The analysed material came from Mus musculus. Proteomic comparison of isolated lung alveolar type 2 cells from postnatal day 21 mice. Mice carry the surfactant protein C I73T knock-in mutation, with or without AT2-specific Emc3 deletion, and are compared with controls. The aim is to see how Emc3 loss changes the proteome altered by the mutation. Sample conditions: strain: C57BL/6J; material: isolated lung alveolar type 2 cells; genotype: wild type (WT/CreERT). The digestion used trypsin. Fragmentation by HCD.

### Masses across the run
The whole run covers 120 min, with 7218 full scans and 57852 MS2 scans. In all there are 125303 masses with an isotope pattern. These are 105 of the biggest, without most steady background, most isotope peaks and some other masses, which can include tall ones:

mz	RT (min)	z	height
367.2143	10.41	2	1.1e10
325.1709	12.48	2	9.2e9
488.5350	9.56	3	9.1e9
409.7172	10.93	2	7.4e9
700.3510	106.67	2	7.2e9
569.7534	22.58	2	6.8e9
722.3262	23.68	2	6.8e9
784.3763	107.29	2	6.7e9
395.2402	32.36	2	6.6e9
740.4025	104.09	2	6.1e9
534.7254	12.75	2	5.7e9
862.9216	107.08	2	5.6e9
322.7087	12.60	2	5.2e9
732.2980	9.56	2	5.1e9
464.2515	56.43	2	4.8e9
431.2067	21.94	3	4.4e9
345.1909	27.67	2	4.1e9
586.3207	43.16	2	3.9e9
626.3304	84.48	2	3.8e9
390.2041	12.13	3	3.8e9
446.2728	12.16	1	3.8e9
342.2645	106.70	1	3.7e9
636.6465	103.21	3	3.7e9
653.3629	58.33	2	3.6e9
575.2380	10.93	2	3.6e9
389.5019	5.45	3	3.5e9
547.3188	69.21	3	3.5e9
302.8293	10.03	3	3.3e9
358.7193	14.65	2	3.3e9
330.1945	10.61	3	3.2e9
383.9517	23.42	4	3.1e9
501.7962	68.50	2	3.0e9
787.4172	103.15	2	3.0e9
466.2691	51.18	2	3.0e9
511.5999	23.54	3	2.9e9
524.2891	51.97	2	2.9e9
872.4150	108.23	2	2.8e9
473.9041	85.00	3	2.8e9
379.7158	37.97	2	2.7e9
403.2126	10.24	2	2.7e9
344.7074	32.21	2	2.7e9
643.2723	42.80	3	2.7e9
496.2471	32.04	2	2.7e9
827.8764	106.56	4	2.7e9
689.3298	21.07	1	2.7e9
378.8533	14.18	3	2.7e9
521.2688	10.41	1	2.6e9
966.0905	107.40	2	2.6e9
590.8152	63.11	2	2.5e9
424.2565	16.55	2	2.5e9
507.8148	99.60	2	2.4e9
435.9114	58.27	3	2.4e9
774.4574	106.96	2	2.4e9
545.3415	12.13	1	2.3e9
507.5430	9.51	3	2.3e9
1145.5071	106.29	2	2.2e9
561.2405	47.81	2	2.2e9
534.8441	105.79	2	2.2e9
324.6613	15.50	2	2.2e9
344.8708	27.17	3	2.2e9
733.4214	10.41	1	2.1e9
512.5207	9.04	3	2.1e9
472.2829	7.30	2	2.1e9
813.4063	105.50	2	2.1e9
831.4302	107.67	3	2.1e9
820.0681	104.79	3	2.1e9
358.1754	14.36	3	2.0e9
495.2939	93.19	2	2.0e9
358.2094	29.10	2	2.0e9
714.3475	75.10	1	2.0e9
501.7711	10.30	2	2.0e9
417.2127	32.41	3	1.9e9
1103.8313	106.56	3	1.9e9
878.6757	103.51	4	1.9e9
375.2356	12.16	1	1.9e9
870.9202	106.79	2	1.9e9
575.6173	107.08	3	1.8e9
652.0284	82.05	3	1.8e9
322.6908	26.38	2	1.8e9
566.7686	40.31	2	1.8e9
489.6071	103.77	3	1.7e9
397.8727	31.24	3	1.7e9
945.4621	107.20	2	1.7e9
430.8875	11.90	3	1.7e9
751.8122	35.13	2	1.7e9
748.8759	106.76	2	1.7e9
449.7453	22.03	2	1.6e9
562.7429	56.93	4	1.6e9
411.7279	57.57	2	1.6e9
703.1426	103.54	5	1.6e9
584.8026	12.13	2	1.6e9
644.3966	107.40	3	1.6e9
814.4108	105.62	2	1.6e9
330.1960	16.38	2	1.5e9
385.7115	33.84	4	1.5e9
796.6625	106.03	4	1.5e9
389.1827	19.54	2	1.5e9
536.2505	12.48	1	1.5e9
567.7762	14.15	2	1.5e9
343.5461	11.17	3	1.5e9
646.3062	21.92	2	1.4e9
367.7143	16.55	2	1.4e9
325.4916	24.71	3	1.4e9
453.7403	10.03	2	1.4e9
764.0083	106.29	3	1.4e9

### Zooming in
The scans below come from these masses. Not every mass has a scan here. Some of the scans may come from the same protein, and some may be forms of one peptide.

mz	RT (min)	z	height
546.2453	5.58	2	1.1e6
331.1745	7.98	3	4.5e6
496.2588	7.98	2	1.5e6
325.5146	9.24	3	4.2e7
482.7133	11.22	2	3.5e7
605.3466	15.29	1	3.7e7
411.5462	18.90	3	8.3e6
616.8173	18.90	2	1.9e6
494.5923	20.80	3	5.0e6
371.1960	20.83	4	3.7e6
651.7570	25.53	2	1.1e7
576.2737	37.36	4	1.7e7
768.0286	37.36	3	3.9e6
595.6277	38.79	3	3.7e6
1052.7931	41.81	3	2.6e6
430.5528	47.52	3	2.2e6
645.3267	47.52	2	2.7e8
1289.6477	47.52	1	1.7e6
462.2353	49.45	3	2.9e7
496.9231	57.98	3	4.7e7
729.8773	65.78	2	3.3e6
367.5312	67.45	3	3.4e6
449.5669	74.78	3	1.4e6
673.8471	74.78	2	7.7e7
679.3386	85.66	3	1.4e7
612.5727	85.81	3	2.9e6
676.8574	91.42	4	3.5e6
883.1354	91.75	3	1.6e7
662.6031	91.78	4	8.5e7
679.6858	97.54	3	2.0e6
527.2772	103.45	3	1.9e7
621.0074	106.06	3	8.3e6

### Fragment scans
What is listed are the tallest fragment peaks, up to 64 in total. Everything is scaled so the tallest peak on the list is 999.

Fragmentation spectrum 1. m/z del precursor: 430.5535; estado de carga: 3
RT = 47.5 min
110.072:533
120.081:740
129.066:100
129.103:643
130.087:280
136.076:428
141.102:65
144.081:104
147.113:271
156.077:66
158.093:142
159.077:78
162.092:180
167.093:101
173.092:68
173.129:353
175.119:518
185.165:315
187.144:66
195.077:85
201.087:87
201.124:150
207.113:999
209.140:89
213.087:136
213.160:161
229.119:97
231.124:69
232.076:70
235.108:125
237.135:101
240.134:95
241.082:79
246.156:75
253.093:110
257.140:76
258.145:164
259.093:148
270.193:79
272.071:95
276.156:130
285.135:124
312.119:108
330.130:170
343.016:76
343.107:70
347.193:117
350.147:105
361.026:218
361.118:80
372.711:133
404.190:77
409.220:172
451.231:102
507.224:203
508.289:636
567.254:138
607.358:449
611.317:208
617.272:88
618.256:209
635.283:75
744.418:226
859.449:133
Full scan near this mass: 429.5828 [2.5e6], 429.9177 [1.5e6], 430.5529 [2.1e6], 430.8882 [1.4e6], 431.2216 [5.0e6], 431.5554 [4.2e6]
What each peak is:
y1 +K	147.113
y2 +E	276.156
y3 +A	347.193
y4 +C[+57.0215]	507.224
y5 +Q	635.283
b2 +LV	213.160
y1-H2O	129.103
y1-NH3	130.087
y2-H2O	258.145
y5-H2O	617.272
y5-NH3	618.256
a2	185.165
Matches:
#1 LVEEAIQC[+57.0215]AEK (confidence 99%)

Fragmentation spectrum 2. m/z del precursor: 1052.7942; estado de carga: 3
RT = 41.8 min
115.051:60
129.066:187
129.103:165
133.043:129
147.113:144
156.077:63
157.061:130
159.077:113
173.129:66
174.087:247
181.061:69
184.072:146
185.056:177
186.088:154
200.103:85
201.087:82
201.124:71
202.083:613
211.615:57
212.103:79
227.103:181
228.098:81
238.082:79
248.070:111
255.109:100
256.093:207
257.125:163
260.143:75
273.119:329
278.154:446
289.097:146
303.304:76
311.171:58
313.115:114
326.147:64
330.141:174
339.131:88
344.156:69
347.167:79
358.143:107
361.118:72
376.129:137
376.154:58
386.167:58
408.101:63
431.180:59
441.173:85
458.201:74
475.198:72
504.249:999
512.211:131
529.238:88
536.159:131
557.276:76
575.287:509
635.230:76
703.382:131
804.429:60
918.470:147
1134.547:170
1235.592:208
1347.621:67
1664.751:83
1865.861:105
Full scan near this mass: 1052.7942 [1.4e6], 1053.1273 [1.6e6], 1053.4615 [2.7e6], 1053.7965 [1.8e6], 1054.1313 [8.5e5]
What each peak is:
y1 +K	147.113
y2 +M	278.154
y4 +PE	504.249
y5 +A	575.287
y6 +K	703.382
y7 +T	804.429
y8 +N	918.470
y10 +SE	1134.547
y11 +T	1235.592
y15	1664.751
b2 +NS	202.083
b3 +A	273.119
b4 +G	330.141
b5 +Q	458.201
b6 +A	529.238
y1-H2O	129.103
y2-H2O	260.143
y5-H2O	557.276
b2-H2O	184.072
b2-NH3	185.056
b3-H2O	255.109
b3-NH3	256.093
b4-NH3	313.115
b5-NH3	441.173
b6-NH3	512.211
a2	174.087
internal AG	129.066
internal SA	159.077
internal VT-CO	173.129
internal GQ	186.088
internal QA	200.103
internal AE	201.087
internal VT	201.124
internal PE	227.103
internal C[+57.0215]S	248.070
internal AGQ	257.125
internal C[+57.0215]Q	289.097
internal SAGQ	344.156
internal PEM	358.143
internal AEC[+57.0215]	361.118
internal SC[+57.0215]Q	376.129
internal GQAE	386.167
internal C[+57.0215]SC[+57.0215]	408.101
internal TVDD	431.180
internal SC[+57.0215]QV	475.198
internal C[+57.0215]SC[+57.0215]Q	536.159
immonium C(cam)	133.043
Matches:
#1 NSAGQAEC[+57.0215]SC[+57.0215]QVTVDDAQTSENTKAPEMK (confidence 99%)

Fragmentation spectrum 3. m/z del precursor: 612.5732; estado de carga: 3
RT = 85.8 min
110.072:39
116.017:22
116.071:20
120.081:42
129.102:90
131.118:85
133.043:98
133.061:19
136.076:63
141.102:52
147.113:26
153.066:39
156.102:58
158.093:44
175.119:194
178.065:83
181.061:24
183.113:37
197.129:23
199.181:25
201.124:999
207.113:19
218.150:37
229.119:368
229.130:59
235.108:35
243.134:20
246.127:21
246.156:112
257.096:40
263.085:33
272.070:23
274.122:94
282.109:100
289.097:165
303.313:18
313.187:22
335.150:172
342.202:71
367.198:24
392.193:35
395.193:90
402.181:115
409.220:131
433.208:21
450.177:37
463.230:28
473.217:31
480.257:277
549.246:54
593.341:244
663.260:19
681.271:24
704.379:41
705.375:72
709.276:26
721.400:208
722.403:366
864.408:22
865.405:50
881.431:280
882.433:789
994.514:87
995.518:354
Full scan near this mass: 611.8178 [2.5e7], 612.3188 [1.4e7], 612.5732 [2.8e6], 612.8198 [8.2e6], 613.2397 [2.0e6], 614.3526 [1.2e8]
What each peak is:
y1 +R	175.119
y2 +C[+57.0215]	335.150
y3 +D	450.177
y4 +V	549.246
y5 +C[+57.0215]	709.276
b5	681.271
y1-NH3	158.093
b5-H2O	663.260
a1	116.017
a2	263.085
immonium F	120.081
immonium C(cam)	133.043
Matches:
#1 C[+39.9949]FDKFC[+57.0215]ANTC[+57.0215]VDC[+57.0215]R (confidence 35%)

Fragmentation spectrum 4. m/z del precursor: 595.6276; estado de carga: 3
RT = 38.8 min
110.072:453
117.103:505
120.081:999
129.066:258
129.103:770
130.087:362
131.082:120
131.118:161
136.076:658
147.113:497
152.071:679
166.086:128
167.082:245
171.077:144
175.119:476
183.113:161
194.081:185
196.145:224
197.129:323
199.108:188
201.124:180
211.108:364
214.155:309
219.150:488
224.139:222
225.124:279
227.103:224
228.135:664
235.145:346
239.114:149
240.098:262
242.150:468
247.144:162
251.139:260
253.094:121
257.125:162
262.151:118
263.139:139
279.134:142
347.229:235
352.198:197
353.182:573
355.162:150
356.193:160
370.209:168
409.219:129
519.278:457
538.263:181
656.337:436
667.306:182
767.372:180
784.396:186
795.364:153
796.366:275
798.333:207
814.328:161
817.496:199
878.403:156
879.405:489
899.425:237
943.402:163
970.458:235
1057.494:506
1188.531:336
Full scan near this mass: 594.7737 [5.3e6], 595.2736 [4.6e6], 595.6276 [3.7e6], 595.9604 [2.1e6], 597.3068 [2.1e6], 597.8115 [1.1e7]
What each peak is:
y1 +K	147.113
y3 +SL	347.229
y5 +GD	519.278
y6 +H	656.337
y7 +Q	784.396
y8 +D	899.425
y9 +A	970.458
y10 +S	1057.494
y11 +M	1188.531
b2 +VQ	228.135
b3 +Q	356.193
y1-H2O	129.103
y1-NH3	130.087
y5-H2O 2+	251.139
y7-NH3	767.372
b2-NH3	211.108
internal QQL	370.209
immonium H	110.072
Matches:
#1 VQQLQMSADQHGDSLK (confidence 99%)
Another precursor seems to contribute: FVM[+15.9949]QEEFSR (2+), giving y1 175.119, b2 247.144, y2 262.151, y3 409.219, y4 538.263, y5 667.306, y6 795.364

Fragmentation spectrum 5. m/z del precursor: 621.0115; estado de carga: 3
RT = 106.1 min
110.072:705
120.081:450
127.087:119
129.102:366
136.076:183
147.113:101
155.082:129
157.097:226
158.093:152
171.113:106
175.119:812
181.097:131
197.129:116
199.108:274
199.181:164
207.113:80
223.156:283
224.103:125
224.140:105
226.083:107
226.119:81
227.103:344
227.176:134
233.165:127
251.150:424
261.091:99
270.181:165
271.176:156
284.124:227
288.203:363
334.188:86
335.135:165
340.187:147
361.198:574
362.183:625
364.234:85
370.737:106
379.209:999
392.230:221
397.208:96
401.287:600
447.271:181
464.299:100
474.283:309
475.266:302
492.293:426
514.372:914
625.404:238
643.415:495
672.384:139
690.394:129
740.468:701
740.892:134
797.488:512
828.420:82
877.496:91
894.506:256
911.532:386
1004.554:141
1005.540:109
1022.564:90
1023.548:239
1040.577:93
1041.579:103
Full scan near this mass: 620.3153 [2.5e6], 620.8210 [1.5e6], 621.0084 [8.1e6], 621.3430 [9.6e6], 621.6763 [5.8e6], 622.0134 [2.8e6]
What each peak is:
y1 +R	175.119
y2 +L	288.203
y3 +I	401.287
y4 +L	514.372
y5 +E	643.415
y6 +P	740.468
y6 2+	370.737
y7 +G	797.488
y8 +N	911.532
y9 +E	1040.577
b3 +QLH	379.209
b4 +I	492.293
b6 +PT	690.394
y1-NH3	158.093
y2-NH3	271.176
y5-H2O	625.404
y8-NH3	894.506
y9-H2O	1022.564
y9-NH3	1023.548
b2-H2O	224.140
b3-H2O	361.198
b3-NH3	362.183
b4-H2O	474.283
b4-NH3	475.266
b6-H2O	672.384
a4	464.299
internal GP-CO	127.087
internal GP	155.082
internal PT-CO	171.113
internal PT-H2O	181.097
internal PT	199.108
internal LI-CO	199.181
internal LH-CO	223.156
internal PE	227.103
internal LI	227.176
internal LH	251.150
internal ME	261.091
internal GPE	284.124
internal PEL	340.187
internal LHI	364.234
internal GPEL	397.208
immonium H	110.072
y9 isotope	1041.579
Matches:
#1 QLHIPTMENGPELILR (confidence 90%)

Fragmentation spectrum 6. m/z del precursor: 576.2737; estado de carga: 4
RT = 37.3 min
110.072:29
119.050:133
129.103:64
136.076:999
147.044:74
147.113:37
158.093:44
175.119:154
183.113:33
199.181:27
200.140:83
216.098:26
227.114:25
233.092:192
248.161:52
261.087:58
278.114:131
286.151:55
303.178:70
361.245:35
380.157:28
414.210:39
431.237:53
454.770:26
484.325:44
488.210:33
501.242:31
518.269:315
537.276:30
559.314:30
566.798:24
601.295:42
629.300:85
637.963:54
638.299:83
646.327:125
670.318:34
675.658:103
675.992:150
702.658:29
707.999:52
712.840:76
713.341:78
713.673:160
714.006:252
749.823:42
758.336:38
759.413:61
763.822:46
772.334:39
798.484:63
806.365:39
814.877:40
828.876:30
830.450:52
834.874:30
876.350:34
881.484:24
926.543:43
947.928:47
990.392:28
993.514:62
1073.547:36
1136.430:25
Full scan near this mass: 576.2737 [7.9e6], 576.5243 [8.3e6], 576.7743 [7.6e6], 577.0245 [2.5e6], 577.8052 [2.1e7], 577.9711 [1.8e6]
What each peak is:
y1 +R	175.119
y2 +Q	303.178
y3 +Q	431.237
y4 +S	518.269
y5 +Q	646.327
y6 +L	759.413
y7 +A	830.450
y8 +Y	993.514
y11 2+ +C[+57.0215]DR	712.840
y13 2+ +ED	834.874
y15 3+ +SR	637.963
y16 3+ +I	675.658
y17 3+ +N	713.673
b2 +YN	278.114
b12 2+	772.334
b13 2+ +L	828.876
y1-NH3	158.093
y2-NH3	286.151
y3-NH3	414.210
y4-NH3	501.242
y5-NH3	629.300
y9-NH3 2+	566.798
y15-NH3 2+	947.928
b2-NH3	261.087
b9-NH3	1136.430
b12-NH3 2+	763.822
internal QS	216.098
internal SRED	488.210
immonium Y	136.076
y15 3+ isotope	638.299
y16 3+ isotope	675.992
y11 2+ isotope	713.341
y17 3+ isotope	714.006
Matches:
#1 YNISREDC[+57.0215]DRYALQSQQR (confidence 99%)

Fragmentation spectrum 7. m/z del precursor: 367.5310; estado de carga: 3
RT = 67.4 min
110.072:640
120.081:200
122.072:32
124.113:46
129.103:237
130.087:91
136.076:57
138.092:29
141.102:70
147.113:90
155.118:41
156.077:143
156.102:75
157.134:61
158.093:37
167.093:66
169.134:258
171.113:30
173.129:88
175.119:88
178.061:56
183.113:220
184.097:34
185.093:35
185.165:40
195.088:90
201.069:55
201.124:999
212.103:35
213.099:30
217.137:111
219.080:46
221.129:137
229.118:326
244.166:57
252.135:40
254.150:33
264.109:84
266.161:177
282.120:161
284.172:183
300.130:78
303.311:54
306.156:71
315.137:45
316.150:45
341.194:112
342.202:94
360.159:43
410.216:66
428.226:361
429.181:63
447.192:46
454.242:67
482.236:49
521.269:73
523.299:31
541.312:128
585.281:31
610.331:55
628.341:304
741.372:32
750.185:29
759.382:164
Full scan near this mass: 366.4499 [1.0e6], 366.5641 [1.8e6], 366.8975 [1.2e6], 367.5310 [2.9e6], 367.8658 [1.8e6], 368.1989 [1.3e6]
What each peak is:
y1 +K	147.113
y2 +H	284.172
y3 +G	341.194
y4 +S	428.226
y5 +I	541.312
y6 +S	628.341
y7 +M	759.382
b2 +ID	229.118
b3 +L	342.202
y1-H2O	129.103
y1-NH3	130.087
y2-H2O	266.161
y4-H2O	410.216
y5-H2O	523.299
y6-H2O	610.331
y7-H2O	741.372
a2	201.124
internal GH-CO	167.093
internal GH	195.088
internal MS-H2O	201.069
internal MS	219.080
internal SGH-H2O	264.109
internal SGH	282.120
internal DLM	360.159
internal DLMS	447.192
immonium H	110.072
Matches:
#1 IDLMSISGHK (confidence 99%)

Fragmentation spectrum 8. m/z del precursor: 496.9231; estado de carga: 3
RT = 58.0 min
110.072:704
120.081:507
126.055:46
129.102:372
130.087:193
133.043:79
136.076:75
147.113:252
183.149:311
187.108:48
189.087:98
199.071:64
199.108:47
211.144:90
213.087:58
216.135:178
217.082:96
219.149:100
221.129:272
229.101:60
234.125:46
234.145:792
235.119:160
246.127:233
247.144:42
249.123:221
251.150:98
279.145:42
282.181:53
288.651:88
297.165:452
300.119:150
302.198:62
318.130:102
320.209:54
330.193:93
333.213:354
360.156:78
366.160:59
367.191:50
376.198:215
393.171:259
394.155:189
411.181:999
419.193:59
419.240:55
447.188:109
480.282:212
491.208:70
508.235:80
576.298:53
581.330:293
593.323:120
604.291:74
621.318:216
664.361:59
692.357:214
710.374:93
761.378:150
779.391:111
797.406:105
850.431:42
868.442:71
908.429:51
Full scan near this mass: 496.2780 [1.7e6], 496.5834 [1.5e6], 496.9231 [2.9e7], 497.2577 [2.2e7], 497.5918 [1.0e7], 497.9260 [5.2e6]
What each peak is:
y1 +K	147.113
y2 +S	234.145
y3 +V	333.213
y4 +F	480.282
y5 +T	581.330
y6 +E	710.374
y7 +S	797.406
y8 +A	868.442
b3 +C[+57.0215]LH	411.181
b4 +P	508.235
b5 +L	621.318
b6 +A	692.357
b7 +S	779.391
b8 +E	908.429
y1-H2O	129.102
y1-NH3	130.087
y2-H2O	216.135
y8-H2O	850.431
b3-H2O	393.171
b7-H2O	761.378
a1	133.043
a2	246.127
a5	593.323
a6	664.361
internal PL-CO	183.149
internal VS	187.108
internal SE-CO	189.087
internal SE-H2O	199.071
internal PL	211.144
internal SE	217.082
internal FV-CO	219.149
internal TF-CO	221.129
internal HP	235.119
internal FV	247.144
internal TF	249.123
internal LH	251.150
internal PLA	282.181
internal SET-H2O	300.119
internal SET	318.130
internal HPLA	419.240
immonium H	110.072
immonium F	120.081
Matches:
#1 C[+57.0215]LHPLASETFVSK (confidence 99%)

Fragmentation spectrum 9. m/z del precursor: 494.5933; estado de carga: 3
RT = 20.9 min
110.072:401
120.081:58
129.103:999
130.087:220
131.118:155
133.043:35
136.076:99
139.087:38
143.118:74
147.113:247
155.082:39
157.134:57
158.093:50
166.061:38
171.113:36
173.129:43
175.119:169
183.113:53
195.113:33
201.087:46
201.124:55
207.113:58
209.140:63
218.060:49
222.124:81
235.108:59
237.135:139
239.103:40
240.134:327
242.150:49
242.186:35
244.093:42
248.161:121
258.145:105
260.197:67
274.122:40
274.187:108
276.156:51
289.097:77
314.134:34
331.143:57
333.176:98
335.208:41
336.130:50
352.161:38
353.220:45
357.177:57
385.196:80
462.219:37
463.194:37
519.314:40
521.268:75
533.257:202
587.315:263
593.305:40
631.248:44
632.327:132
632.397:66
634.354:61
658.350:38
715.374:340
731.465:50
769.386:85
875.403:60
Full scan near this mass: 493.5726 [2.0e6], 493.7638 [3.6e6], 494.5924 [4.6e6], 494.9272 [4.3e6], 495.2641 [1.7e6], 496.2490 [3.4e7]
What each peak is:
y1 +K	147.113
y2 +E	276.156
y3 +G	333.176
y4 +E	462.219
y5 +A	533.257
y6 +V	632.327
y7 +H	769.386
y7 2+	385.196
b2 +EK	258.145
y1-H2O	129.103
y1-NH3	130.087
b2-H2O	240.134
b3-H2O	353.220
internal DVH	352.161
internal LQD	357.177
immonium H	110.072
Matches:
#1 EKLQDVHVAEGEK (confidence 99%)

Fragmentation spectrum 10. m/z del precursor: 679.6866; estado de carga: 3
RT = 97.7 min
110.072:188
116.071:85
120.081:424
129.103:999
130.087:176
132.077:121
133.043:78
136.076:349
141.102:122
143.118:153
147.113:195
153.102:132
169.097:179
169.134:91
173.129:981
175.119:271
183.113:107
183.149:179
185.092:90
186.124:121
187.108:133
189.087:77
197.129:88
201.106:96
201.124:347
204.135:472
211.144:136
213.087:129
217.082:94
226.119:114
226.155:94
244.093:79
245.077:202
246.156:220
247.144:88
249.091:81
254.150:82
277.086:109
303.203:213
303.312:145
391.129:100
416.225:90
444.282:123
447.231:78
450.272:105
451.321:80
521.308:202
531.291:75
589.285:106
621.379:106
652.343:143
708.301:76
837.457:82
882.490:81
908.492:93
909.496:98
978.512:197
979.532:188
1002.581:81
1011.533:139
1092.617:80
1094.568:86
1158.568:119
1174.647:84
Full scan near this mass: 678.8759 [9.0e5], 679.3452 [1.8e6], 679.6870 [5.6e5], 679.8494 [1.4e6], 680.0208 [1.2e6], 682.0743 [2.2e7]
What each peak is:
y1 +R	175.119
y5	652.343
y6 +K[+57.0215]	837.457
y7 +A	908.492
y8 +A	979.532
y9 +L	1092.617
b2 +LP	211.144
a2	183.149
immonium Y	136.076
y7 isotope	909.496
Matches:
#1 LPMGMTAENLAAK[+57.0215]YNISR (confidence 40%)

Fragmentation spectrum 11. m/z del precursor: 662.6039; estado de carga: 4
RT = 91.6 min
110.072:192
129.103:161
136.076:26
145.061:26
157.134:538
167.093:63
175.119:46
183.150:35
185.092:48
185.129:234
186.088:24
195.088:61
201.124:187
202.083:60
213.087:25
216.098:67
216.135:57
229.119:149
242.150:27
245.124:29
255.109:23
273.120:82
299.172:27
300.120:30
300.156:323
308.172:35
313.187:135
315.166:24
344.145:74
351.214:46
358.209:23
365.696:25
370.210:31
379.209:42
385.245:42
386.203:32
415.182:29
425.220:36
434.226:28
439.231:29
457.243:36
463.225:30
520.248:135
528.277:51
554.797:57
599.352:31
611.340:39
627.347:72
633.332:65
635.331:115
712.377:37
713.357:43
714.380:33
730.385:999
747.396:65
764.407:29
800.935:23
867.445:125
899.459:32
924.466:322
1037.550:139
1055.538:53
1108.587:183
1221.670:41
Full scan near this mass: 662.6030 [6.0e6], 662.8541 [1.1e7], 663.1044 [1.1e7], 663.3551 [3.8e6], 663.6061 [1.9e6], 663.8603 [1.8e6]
What each peak is:
y1 +R	175.119
y5	463.225
y6 +G	520.248
y7 +L	633.332
y8 +P	730.385
y8 2+	365.696
y9 +H	867.445
y9 2+	434.226
y10 +G	924.466
y11 +L	1037.550
y12 +A	1108.587
y12 2+	554.797
y13 +I	1221.670
y13 2+	611.340
y17 2+	747.396
b2 +AL	185.129
b3 +D	300.156
b10	1055.538
b10 2+	528.277
y2-NH3	245.124
y8-H2O	712.377
y8-NH3	713.357
y9-H2O 2+	425.220
a2	157.134
internal SG	145.061
internal GH-CO	167.093
internal PS	185.092
internal GGA	186.088
internal GH	195.088
internal LD-CO	201.124
internal SGG	202.083
internal DP	213.087
internal TN	216.098
internal SK	216.135
internal LD	229.119
internal GAI	242.150
internal SGGA	273.120
internal GGAI	299.172
internal DPS	300.120
internal LGH	308.172
internal PSK	313.187
internal TNV	315.166
internal DLD	344.145
internal ALGH	379.209
internal PSKTNV	627.347
immonium H	110.072
Matches:
#1 ALDLDPSKTNVSGGAIALGHPLGGSGSR (confidence 99%)

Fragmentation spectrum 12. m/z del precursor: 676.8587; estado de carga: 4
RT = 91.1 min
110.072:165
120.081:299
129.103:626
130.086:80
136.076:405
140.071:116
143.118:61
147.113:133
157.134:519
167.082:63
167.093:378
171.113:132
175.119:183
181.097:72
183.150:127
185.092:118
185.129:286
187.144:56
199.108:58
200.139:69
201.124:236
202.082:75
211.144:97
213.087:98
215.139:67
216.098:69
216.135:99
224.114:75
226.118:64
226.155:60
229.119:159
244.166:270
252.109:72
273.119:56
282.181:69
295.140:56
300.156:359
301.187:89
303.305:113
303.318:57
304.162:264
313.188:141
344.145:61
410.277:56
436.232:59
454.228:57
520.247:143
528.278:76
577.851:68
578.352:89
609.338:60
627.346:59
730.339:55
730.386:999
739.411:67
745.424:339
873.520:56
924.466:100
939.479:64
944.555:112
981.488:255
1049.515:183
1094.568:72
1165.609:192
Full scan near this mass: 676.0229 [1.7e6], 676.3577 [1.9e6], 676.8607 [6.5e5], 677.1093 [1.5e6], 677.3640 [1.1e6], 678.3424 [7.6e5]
What each peak is:
y1 +R	175.119
y6	520.247
y8 +PL	730.386
y9 +H[+57.0215]	924.466
y10 +G	981.488
y11 +L	1094.568
y12 +A	1165.609
b2 +AL	185.129
b3 +D	300.156
b10 2+	528.278
y9-NH3 2+	454.228
a2	157.134
internal SGG	202.082
internal SGGA	273.119
internal PSK	313.188
internal DLD	344.145
internal ALGH[+57.0215]	436.232
internal PSKTNV	627.346
immonium H	110.072
Matches:
#1 ALDLDPSKTNVSGGAIALGH[+57.0215]PLGGSGSR (confidence 40%)

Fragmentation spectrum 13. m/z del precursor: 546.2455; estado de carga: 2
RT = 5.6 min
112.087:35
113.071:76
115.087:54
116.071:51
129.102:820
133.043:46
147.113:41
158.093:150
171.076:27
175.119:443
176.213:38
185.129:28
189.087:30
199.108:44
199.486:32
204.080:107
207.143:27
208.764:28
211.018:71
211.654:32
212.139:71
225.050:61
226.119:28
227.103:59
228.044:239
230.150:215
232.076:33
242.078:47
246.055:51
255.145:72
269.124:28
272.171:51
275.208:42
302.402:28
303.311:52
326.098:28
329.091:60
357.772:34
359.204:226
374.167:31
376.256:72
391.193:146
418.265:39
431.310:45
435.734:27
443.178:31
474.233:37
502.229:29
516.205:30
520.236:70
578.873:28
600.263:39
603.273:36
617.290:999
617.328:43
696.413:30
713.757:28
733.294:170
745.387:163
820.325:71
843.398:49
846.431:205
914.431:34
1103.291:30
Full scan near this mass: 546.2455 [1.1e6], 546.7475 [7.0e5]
What each peak is:
y1 +R	175.119
y2 +P	272.171
y3 +S	359.204
y4 +D	474.233
y5 +E	603.273
b2 +C[+57.0215]A	232.076
b6	733.294
b7 +S	820.325
y1-NH3	158.093
y2-NH3	255.145
y7-NH3	843.398
y8-NH3	914.431
a1	133.043
a2	204.080
internal TRED	502.229
immonium R-NH3	112.087
Matches:
#1 C[+57.0215]ATREDSPR (confidence 90%)

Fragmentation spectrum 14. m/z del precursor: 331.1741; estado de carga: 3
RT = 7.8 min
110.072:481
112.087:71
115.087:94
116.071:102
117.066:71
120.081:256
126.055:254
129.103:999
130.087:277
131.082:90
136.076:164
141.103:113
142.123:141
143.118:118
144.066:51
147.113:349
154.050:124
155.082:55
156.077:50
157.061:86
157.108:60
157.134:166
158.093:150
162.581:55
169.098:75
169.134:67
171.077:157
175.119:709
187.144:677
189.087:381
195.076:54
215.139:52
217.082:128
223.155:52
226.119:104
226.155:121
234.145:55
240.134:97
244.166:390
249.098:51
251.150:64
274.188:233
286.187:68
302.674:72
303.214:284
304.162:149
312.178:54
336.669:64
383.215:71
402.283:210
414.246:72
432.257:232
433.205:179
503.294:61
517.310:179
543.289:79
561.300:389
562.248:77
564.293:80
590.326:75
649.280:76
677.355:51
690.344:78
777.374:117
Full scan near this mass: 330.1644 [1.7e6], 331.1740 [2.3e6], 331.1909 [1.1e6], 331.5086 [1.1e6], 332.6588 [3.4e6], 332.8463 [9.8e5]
What each peak is:
y1 +K	147.113
y2 +R	303.214
y3 +E	432.257
y4 +E	561.300
y5 +E	690.344
y6 +S	777.374
b2 +TI	215.139
y1-H2O	129.103
y1-NH3	130.087
y2-NH3	286.187
y3-H2O	414.246
y4-H2O	543.289
y5-H2O 2+	336.669
a2	187.144
immonium R-NH3	112.087
Matches:
#1 TISEEERK (confidence 98%)

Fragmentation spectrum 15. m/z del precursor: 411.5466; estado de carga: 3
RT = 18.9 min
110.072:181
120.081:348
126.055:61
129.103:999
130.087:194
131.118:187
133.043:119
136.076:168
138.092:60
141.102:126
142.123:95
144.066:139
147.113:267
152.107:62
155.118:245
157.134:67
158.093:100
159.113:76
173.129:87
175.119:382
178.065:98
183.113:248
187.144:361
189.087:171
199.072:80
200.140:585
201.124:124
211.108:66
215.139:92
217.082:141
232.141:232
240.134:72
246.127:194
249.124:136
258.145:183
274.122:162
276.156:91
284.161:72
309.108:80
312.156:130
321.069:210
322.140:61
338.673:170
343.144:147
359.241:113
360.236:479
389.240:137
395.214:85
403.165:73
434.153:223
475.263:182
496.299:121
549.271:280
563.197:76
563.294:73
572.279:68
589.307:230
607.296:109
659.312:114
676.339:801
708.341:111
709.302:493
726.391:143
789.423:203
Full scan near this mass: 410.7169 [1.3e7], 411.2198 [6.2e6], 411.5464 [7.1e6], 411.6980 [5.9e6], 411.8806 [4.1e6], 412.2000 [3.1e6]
What each peak is:
y1 +R	175.119
y2 +G	232.141
y3 +K	360.236
y4 +D	475.263
y5 +N	589.307
y6 +S	676.339
y6 2+	338.673
y7 +L	789.423
y7 2+	395.214
y1-NH3	158.093
y5-NH3	572.279
y6-NH3	659.312
b2-NH3	211.108
a2	200.140
Matches:
#1 NLDTLSNDKGR (confidence 99%)

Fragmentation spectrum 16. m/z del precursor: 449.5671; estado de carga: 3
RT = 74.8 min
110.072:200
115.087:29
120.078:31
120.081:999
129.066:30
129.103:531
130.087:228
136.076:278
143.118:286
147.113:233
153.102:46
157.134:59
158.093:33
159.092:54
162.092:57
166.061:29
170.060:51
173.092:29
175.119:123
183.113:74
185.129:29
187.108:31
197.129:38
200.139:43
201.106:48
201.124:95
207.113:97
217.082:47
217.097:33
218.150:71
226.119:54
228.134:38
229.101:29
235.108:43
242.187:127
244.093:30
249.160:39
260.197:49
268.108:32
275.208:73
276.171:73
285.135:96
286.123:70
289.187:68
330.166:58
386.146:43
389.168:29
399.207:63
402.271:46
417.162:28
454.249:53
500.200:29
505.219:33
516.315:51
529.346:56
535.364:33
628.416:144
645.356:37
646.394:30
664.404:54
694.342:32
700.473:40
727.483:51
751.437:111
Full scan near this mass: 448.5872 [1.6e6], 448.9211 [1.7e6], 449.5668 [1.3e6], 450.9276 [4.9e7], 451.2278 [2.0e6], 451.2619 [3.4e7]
What each peak is:
y1 +K	147.113
y2 +A	218.150
y3 +A	289.187
y4 +L	402.271
y5 +N	516.315
y6 +E	645.356
b4	399.207
y1-H2O	129.103
y1-NH3	130.087
y2-H2O	200.139
y2-NH3	201.124
Matches:
#1 LPMGMTAENLAAK (confidence 99%)

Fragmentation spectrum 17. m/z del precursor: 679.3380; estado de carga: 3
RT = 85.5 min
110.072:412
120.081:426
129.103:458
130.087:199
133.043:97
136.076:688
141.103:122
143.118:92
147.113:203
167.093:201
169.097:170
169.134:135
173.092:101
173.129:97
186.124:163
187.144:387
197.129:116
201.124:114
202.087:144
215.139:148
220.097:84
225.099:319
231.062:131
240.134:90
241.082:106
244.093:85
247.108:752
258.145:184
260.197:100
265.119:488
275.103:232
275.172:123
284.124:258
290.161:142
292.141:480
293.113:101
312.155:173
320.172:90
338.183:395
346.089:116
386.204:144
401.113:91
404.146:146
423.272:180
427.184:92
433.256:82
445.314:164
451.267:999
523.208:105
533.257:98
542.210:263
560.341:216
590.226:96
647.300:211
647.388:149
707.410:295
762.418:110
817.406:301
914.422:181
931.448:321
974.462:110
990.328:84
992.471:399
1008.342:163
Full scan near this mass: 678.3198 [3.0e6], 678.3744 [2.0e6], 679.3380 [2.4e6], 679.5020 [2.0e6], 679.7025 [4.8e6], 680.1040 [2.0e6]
What each peak is:
y1 +K	147.113
y2 +Q	275.172
y4 +EE	533.257
y5 +N	647.300
y7 +GL	817.406
y8 +N	931.448
b2 +HS	225.099
b3 +I	338.183
b4 +L	451.267
b6 +PV	647.388
b7 +D	762.418
b9 +DD	992.471
y1-H2O	129.103
y1-NH3	130.087
y2-NH3	258.145
y3-H2O	386.204
y8-NH3	914.422
b3-H2O	320.172
b4-H2O	433.256
b9-H2O	974.462
a4	423.272
internal PVD	312.155
internal DDD	346.089
internal PVDD	427.184
internal PVDDD	542.210
immonium H	110.072
Matches:
#1 HSILPVDDDINGLNEEQK (confidence 99%)

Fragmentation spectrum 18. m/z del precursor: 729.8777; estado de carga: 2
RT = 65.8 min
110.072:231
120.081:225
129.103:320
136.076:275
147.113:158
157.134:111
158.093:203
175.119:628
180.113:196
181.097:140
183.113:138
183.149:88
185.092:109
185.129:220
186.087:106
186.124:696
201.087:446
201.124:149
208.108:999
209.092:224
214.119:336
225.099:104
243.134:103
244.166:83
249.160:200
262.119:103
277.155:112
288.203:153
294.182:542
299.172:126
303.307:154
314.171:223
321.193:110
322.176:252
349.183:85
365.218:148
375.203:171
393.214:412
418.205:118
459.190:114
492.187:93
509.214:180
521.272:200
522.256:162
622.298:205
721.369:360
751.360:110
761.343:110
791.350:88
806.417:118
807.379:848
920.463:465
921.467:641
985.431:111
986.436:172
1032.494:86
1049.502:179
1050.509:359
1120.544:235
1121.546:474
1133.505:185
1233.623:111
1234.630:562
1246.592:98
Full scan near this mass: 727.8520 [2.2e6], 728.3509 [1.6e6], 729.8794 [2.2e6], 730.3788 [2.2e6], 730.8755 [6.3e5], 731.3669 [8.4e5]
What each peak is:
y1 +R	175.119
y3 +SS	349.183
y4 +C[+57.0215]	509.214
y5 +I	622.298
y7 +GQ	807.379
y8 +I	920.463
y9 +E	1049.502
y10 +A	1120.544
y11 +I	1233.623
y1-NH3	158.093
y4-NH3	492.187
b2-H2O	208.108
b2-NH3	209.092
b3-H2O	321.193
b3-NH3	322.176
b4-NH3	393.214
b5-H2O	521.272
b5-NH3	522.256
internal IGQ	299.172
internal IAE	314.171
Matches:
#1 QPIAEIGQIC[+57.0215]SSR (confidence 99%)

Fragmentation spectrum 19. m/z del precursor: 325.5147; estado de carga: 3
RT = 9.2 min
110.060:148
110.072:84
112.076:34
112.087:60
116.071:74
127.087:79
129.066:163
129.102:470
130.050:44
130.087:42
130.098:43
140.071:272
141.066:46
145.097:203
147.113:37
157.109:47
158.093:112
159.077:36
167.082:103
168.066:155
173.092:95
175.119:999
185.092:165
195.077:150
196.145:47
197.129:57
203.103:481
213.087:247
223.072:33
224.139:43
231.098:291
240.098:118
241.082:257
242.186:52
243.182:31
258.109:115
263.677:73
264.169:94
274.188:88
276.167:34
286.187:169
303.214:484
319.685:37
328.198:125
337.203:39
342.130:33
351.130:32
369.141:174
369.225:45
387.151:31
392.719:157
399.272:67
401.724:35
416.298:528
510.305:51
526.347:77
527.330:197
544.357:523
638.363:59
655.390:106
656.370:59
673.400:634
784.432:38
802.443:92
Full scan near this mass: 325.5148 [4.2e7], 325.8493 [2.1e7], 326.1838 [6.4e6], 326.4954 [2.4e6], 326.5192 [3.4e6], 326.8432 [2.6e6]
What each peak is:
y1 +K	147.113
y4 +RQI	544.357
y5 +E	673.400
y5 2+	337.203
y6 +E	802.443
y6 2+	401.724
b2 +TA	173.092
y1-H2O	129.102
y1-NH3	130.087
y2-H2O	242.186
y4-H2O	526.347
y4-NH3	527.330
y4-NH3 2+	264.169
y5-H2O	655.390
y5-NH3	656.370
y5-H2O 2+	328.198
y6-H2O	784.432
y6-H2O 2+	392.719
a2	145.097
immonium R-NH3	112.087
Matches:
#1 TAEERQIK (confidence 50%)
#2 TAEREQIK (confidence 25%)

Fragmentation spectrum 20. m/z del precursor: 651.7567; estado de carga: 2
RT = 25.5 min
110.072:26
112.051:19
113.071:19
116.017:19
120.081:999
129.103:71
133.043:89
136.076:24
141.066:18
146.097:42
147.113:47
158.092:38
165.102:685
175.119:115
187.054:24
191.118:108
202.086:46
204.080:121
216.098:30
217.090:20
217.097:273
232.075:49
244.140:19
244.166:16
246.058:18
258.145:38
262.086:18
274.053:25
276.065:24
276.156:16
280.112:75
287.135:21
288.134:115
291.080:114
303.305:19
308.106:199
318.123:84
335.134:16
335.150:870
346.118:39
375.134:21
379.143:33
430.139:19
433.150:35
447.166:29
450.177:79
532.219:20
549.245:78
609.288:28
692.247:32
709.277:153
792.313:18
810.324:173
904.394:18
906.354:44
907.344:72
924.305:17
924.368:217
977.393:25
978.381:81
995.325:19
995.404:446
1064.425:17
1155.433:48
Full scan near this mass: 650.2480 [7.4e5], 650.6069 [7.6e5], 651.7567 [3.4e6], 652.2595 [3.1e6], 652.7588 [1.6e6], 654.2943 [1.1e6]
What each peak is:
y1 +R	175.119
y2 +C[+57.0215]	335.150
y3 +D	450.177
y4 +V	549.245
y5 +C[+57.0215]	709.277
y6 +T	810.324
y7 +N	924.368
y8 +A	995.404
y9 +C[+57.0215]	1155.433
b2 +FC[+57.0215]	308.106
b3 +A	379.143
y1-NH3	158.092
y2-NH3	318.123
y3-NH3	433.150
y4-NH3	532.219
y5-NH3	692.247
y6-H2O	792.313
y7-H2O	906.354
y7-NH3	907.344
y8-H2O	977.393
y8-NH3	978.381
a2	280.112
internal C[+57.0215]A-CO	204.080
internal NT	216.098
internal C[+57.0215]A	232.075
internal TC[+57.0215]	262.086
internal DC[+57.0215]	276.065
internal ANT	287.135
internal C[+57.0215]AN	346.118
internal C[+57.0215]VD	375.134
internal C[+57.0215]ANT	447.166
immonium F	120.081
immonium C(cam)	133.043
Matches:
#1 FC[+57.0215]ANTC[+57.0215]VDC[+57.0215]R (confidence 99%)

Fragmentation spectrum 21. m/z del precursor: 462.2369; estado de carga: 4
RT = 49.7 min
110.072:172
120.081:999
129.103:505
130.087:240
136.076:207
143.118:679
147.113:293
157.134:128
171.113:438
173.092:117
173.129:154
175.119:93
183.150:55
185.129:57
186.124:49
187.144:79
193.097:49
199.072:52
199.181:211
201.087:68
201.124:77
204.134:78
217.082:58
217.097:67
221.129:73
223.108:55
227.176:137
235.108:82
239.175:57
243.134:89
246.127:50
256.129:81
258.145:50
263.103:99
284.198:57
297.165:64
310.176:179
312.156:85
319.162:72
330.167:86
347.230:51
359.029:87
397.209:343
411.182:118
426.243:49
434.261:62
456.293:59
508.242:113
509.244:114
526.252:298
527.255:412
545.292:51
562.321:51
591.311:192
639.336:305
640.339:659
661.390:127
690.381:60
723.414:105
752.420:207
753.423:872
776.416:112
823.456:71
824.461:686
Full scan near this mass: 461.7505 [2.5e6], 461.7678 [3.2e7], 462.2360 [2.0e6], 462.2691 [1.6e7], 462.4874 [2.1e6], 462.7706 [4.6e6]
What each peak is:
y1 +K	147.113
y2 +G	204.134
y3 +D	319.162
y5 +SK[+57.0215]	591.311
y6 +V	690.381
b3 +C[+57.0215]LH	411.182
y1-H2O	129.103
y1-NH3	130.087
y2-H2O	186.124
a2	246.127
immonium H	110.072
immonium F	120.081
Matches:
#1 C[+57.0215]LHPLASETFVSK[+57.0215]DGK (confidence 40%)

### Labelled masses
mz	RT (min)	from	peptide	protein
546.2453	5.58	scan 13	C[+57.0215]ATREDSPR	Fhl1
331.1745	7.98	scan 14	TISEEERK	Mylk (or a close relative)
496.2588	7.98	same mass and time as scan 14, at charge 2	TISEEERK	Mylk (or a close relative)
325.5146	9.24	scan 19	TAEERQIK (only a guess)	-
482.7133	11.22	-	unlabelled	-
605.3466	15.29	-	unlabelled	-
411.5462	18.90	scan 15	NLDTLSNDKGR	Krt4 (or a close relative), a contaminant
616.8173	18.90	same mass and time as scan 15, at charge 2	NLDTLSNDKGR	Krt4 (or a close relative), a contaminant
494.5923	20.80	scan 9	EKLQDVHVAEGEK	Mylk
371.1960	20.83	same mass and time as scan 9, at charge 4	EKLQDVHVAEGEK	Mylk
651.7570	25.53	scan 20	FC[+57.0215]ANTC[+57.0215]VDC[+57.0215]R	Fhl1
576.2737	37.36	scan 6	YNISREDC[+57.0215]DRYALQSQQR	Acaa2
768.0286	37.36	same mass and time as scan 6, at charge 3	YNISREDC[+57.0215]DRYALQSQQR	Acaa2
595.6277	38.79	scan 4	VQQLQMSADQHGDSLK	Krt4 (or a close relative), a contaminant
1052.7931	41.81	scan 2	NSAGQAEC[+57.0215]SC[+57.0215]QVTVDDAQTSENTKAPEMK	Mylk
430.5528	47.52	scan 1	LVEEAIQC[+57.0215]AEK	Echs1
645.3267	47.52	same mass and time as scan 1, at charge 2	LVEEAIQC[+57.0215]AEK	Echs1
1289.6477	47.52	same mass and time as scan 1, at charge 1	LVEEAIQC[+57.0215]AEK	Echs1
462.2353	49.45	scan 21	C[+57.0215]LHPLASETFVSK[+57.0215]DGK (only a guess)	Fhl1, if the peptide is right
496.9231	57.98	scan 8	C[+57.0215]LHPLASETFVSK	Fhl1
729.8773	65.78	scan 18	QPIAEIGQIC[+57.0215]SSR	Nfs1
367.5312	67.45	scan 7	IDLMSISGHK	Nfs1
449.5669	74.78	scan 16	LPMGMTAENLAAK	Acaa2
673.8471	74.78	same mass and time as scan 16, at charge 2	LPMGMTAENLAAK	Acaa2
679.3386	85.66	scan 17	HSILPVDDDINGLNEEQK	Ivd
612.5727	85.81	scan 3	C[+39.9949]FDKFC[+57.0215]ANTC[+57.0215]VDC[+57.0215]R (only a guess)	Fhl1, if the peptide is right
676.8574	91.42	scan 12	ALDLDPSKTNVSGGAIALGH[+57.0215]PLGGSGSR (only a guess)	Acaa2, if the peptide is right
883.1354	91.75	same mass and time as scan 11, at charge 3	ALDLDPSKTNVSGGAIALGHPLGGSGSR	Acaa2
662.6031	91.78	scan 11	ALDLDPSKTNVSGGAIALGHPLGGSGSR	Acaa2
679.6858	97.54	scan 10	LPMGMTAENLAAK[+57.0215]YNISR (only a guess)	Acaa2, if the peptide is right
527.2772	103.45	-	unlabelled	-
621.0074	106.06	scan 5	QLHIPTMENGPELILR	Bcat2

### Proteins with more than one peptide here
- Scans 2, 9 and 14: 3 peptides of Myosin light chain kinase, smooth muscle (Mylk, Q6PDN3). These scans cover residues 925-932, 1124-1136 and 1196-1224 of its 1941 residues. 1 of the peptides could also come from a close relative.
- Scans 4 and 15: 2 peptides of Keratin, type II cytoskeletal 4 (Krt4, P07744), a common contaminant. These scans cover residues 207-217 and 343-358 of its 525 residues.
- Scans 6, 11 and 16: 3 peptides of 3-ketoacyl-CoA thiolase, mitochondrial (Acaa2, Q8BWT1). These scans cover residues 159-189 and 333-360 of its 397 residues. Scans 10 and 12 may belong here too.
- Scans 7 and 18: 2 peptides of Cysteine desulfurase (Nfs1, Q9Z1J3). These scans cover residues 215-227 and 251-260 of its 459 residues.
- Scans 8, 13 and 20: 3 peptides of Four and a half LIM domains protein 1 (Fhl1, P97447). These scans cover residues 35-44, 71-83 and 92-100 of its 280 residues. Scans 3 and 21 may belong here too.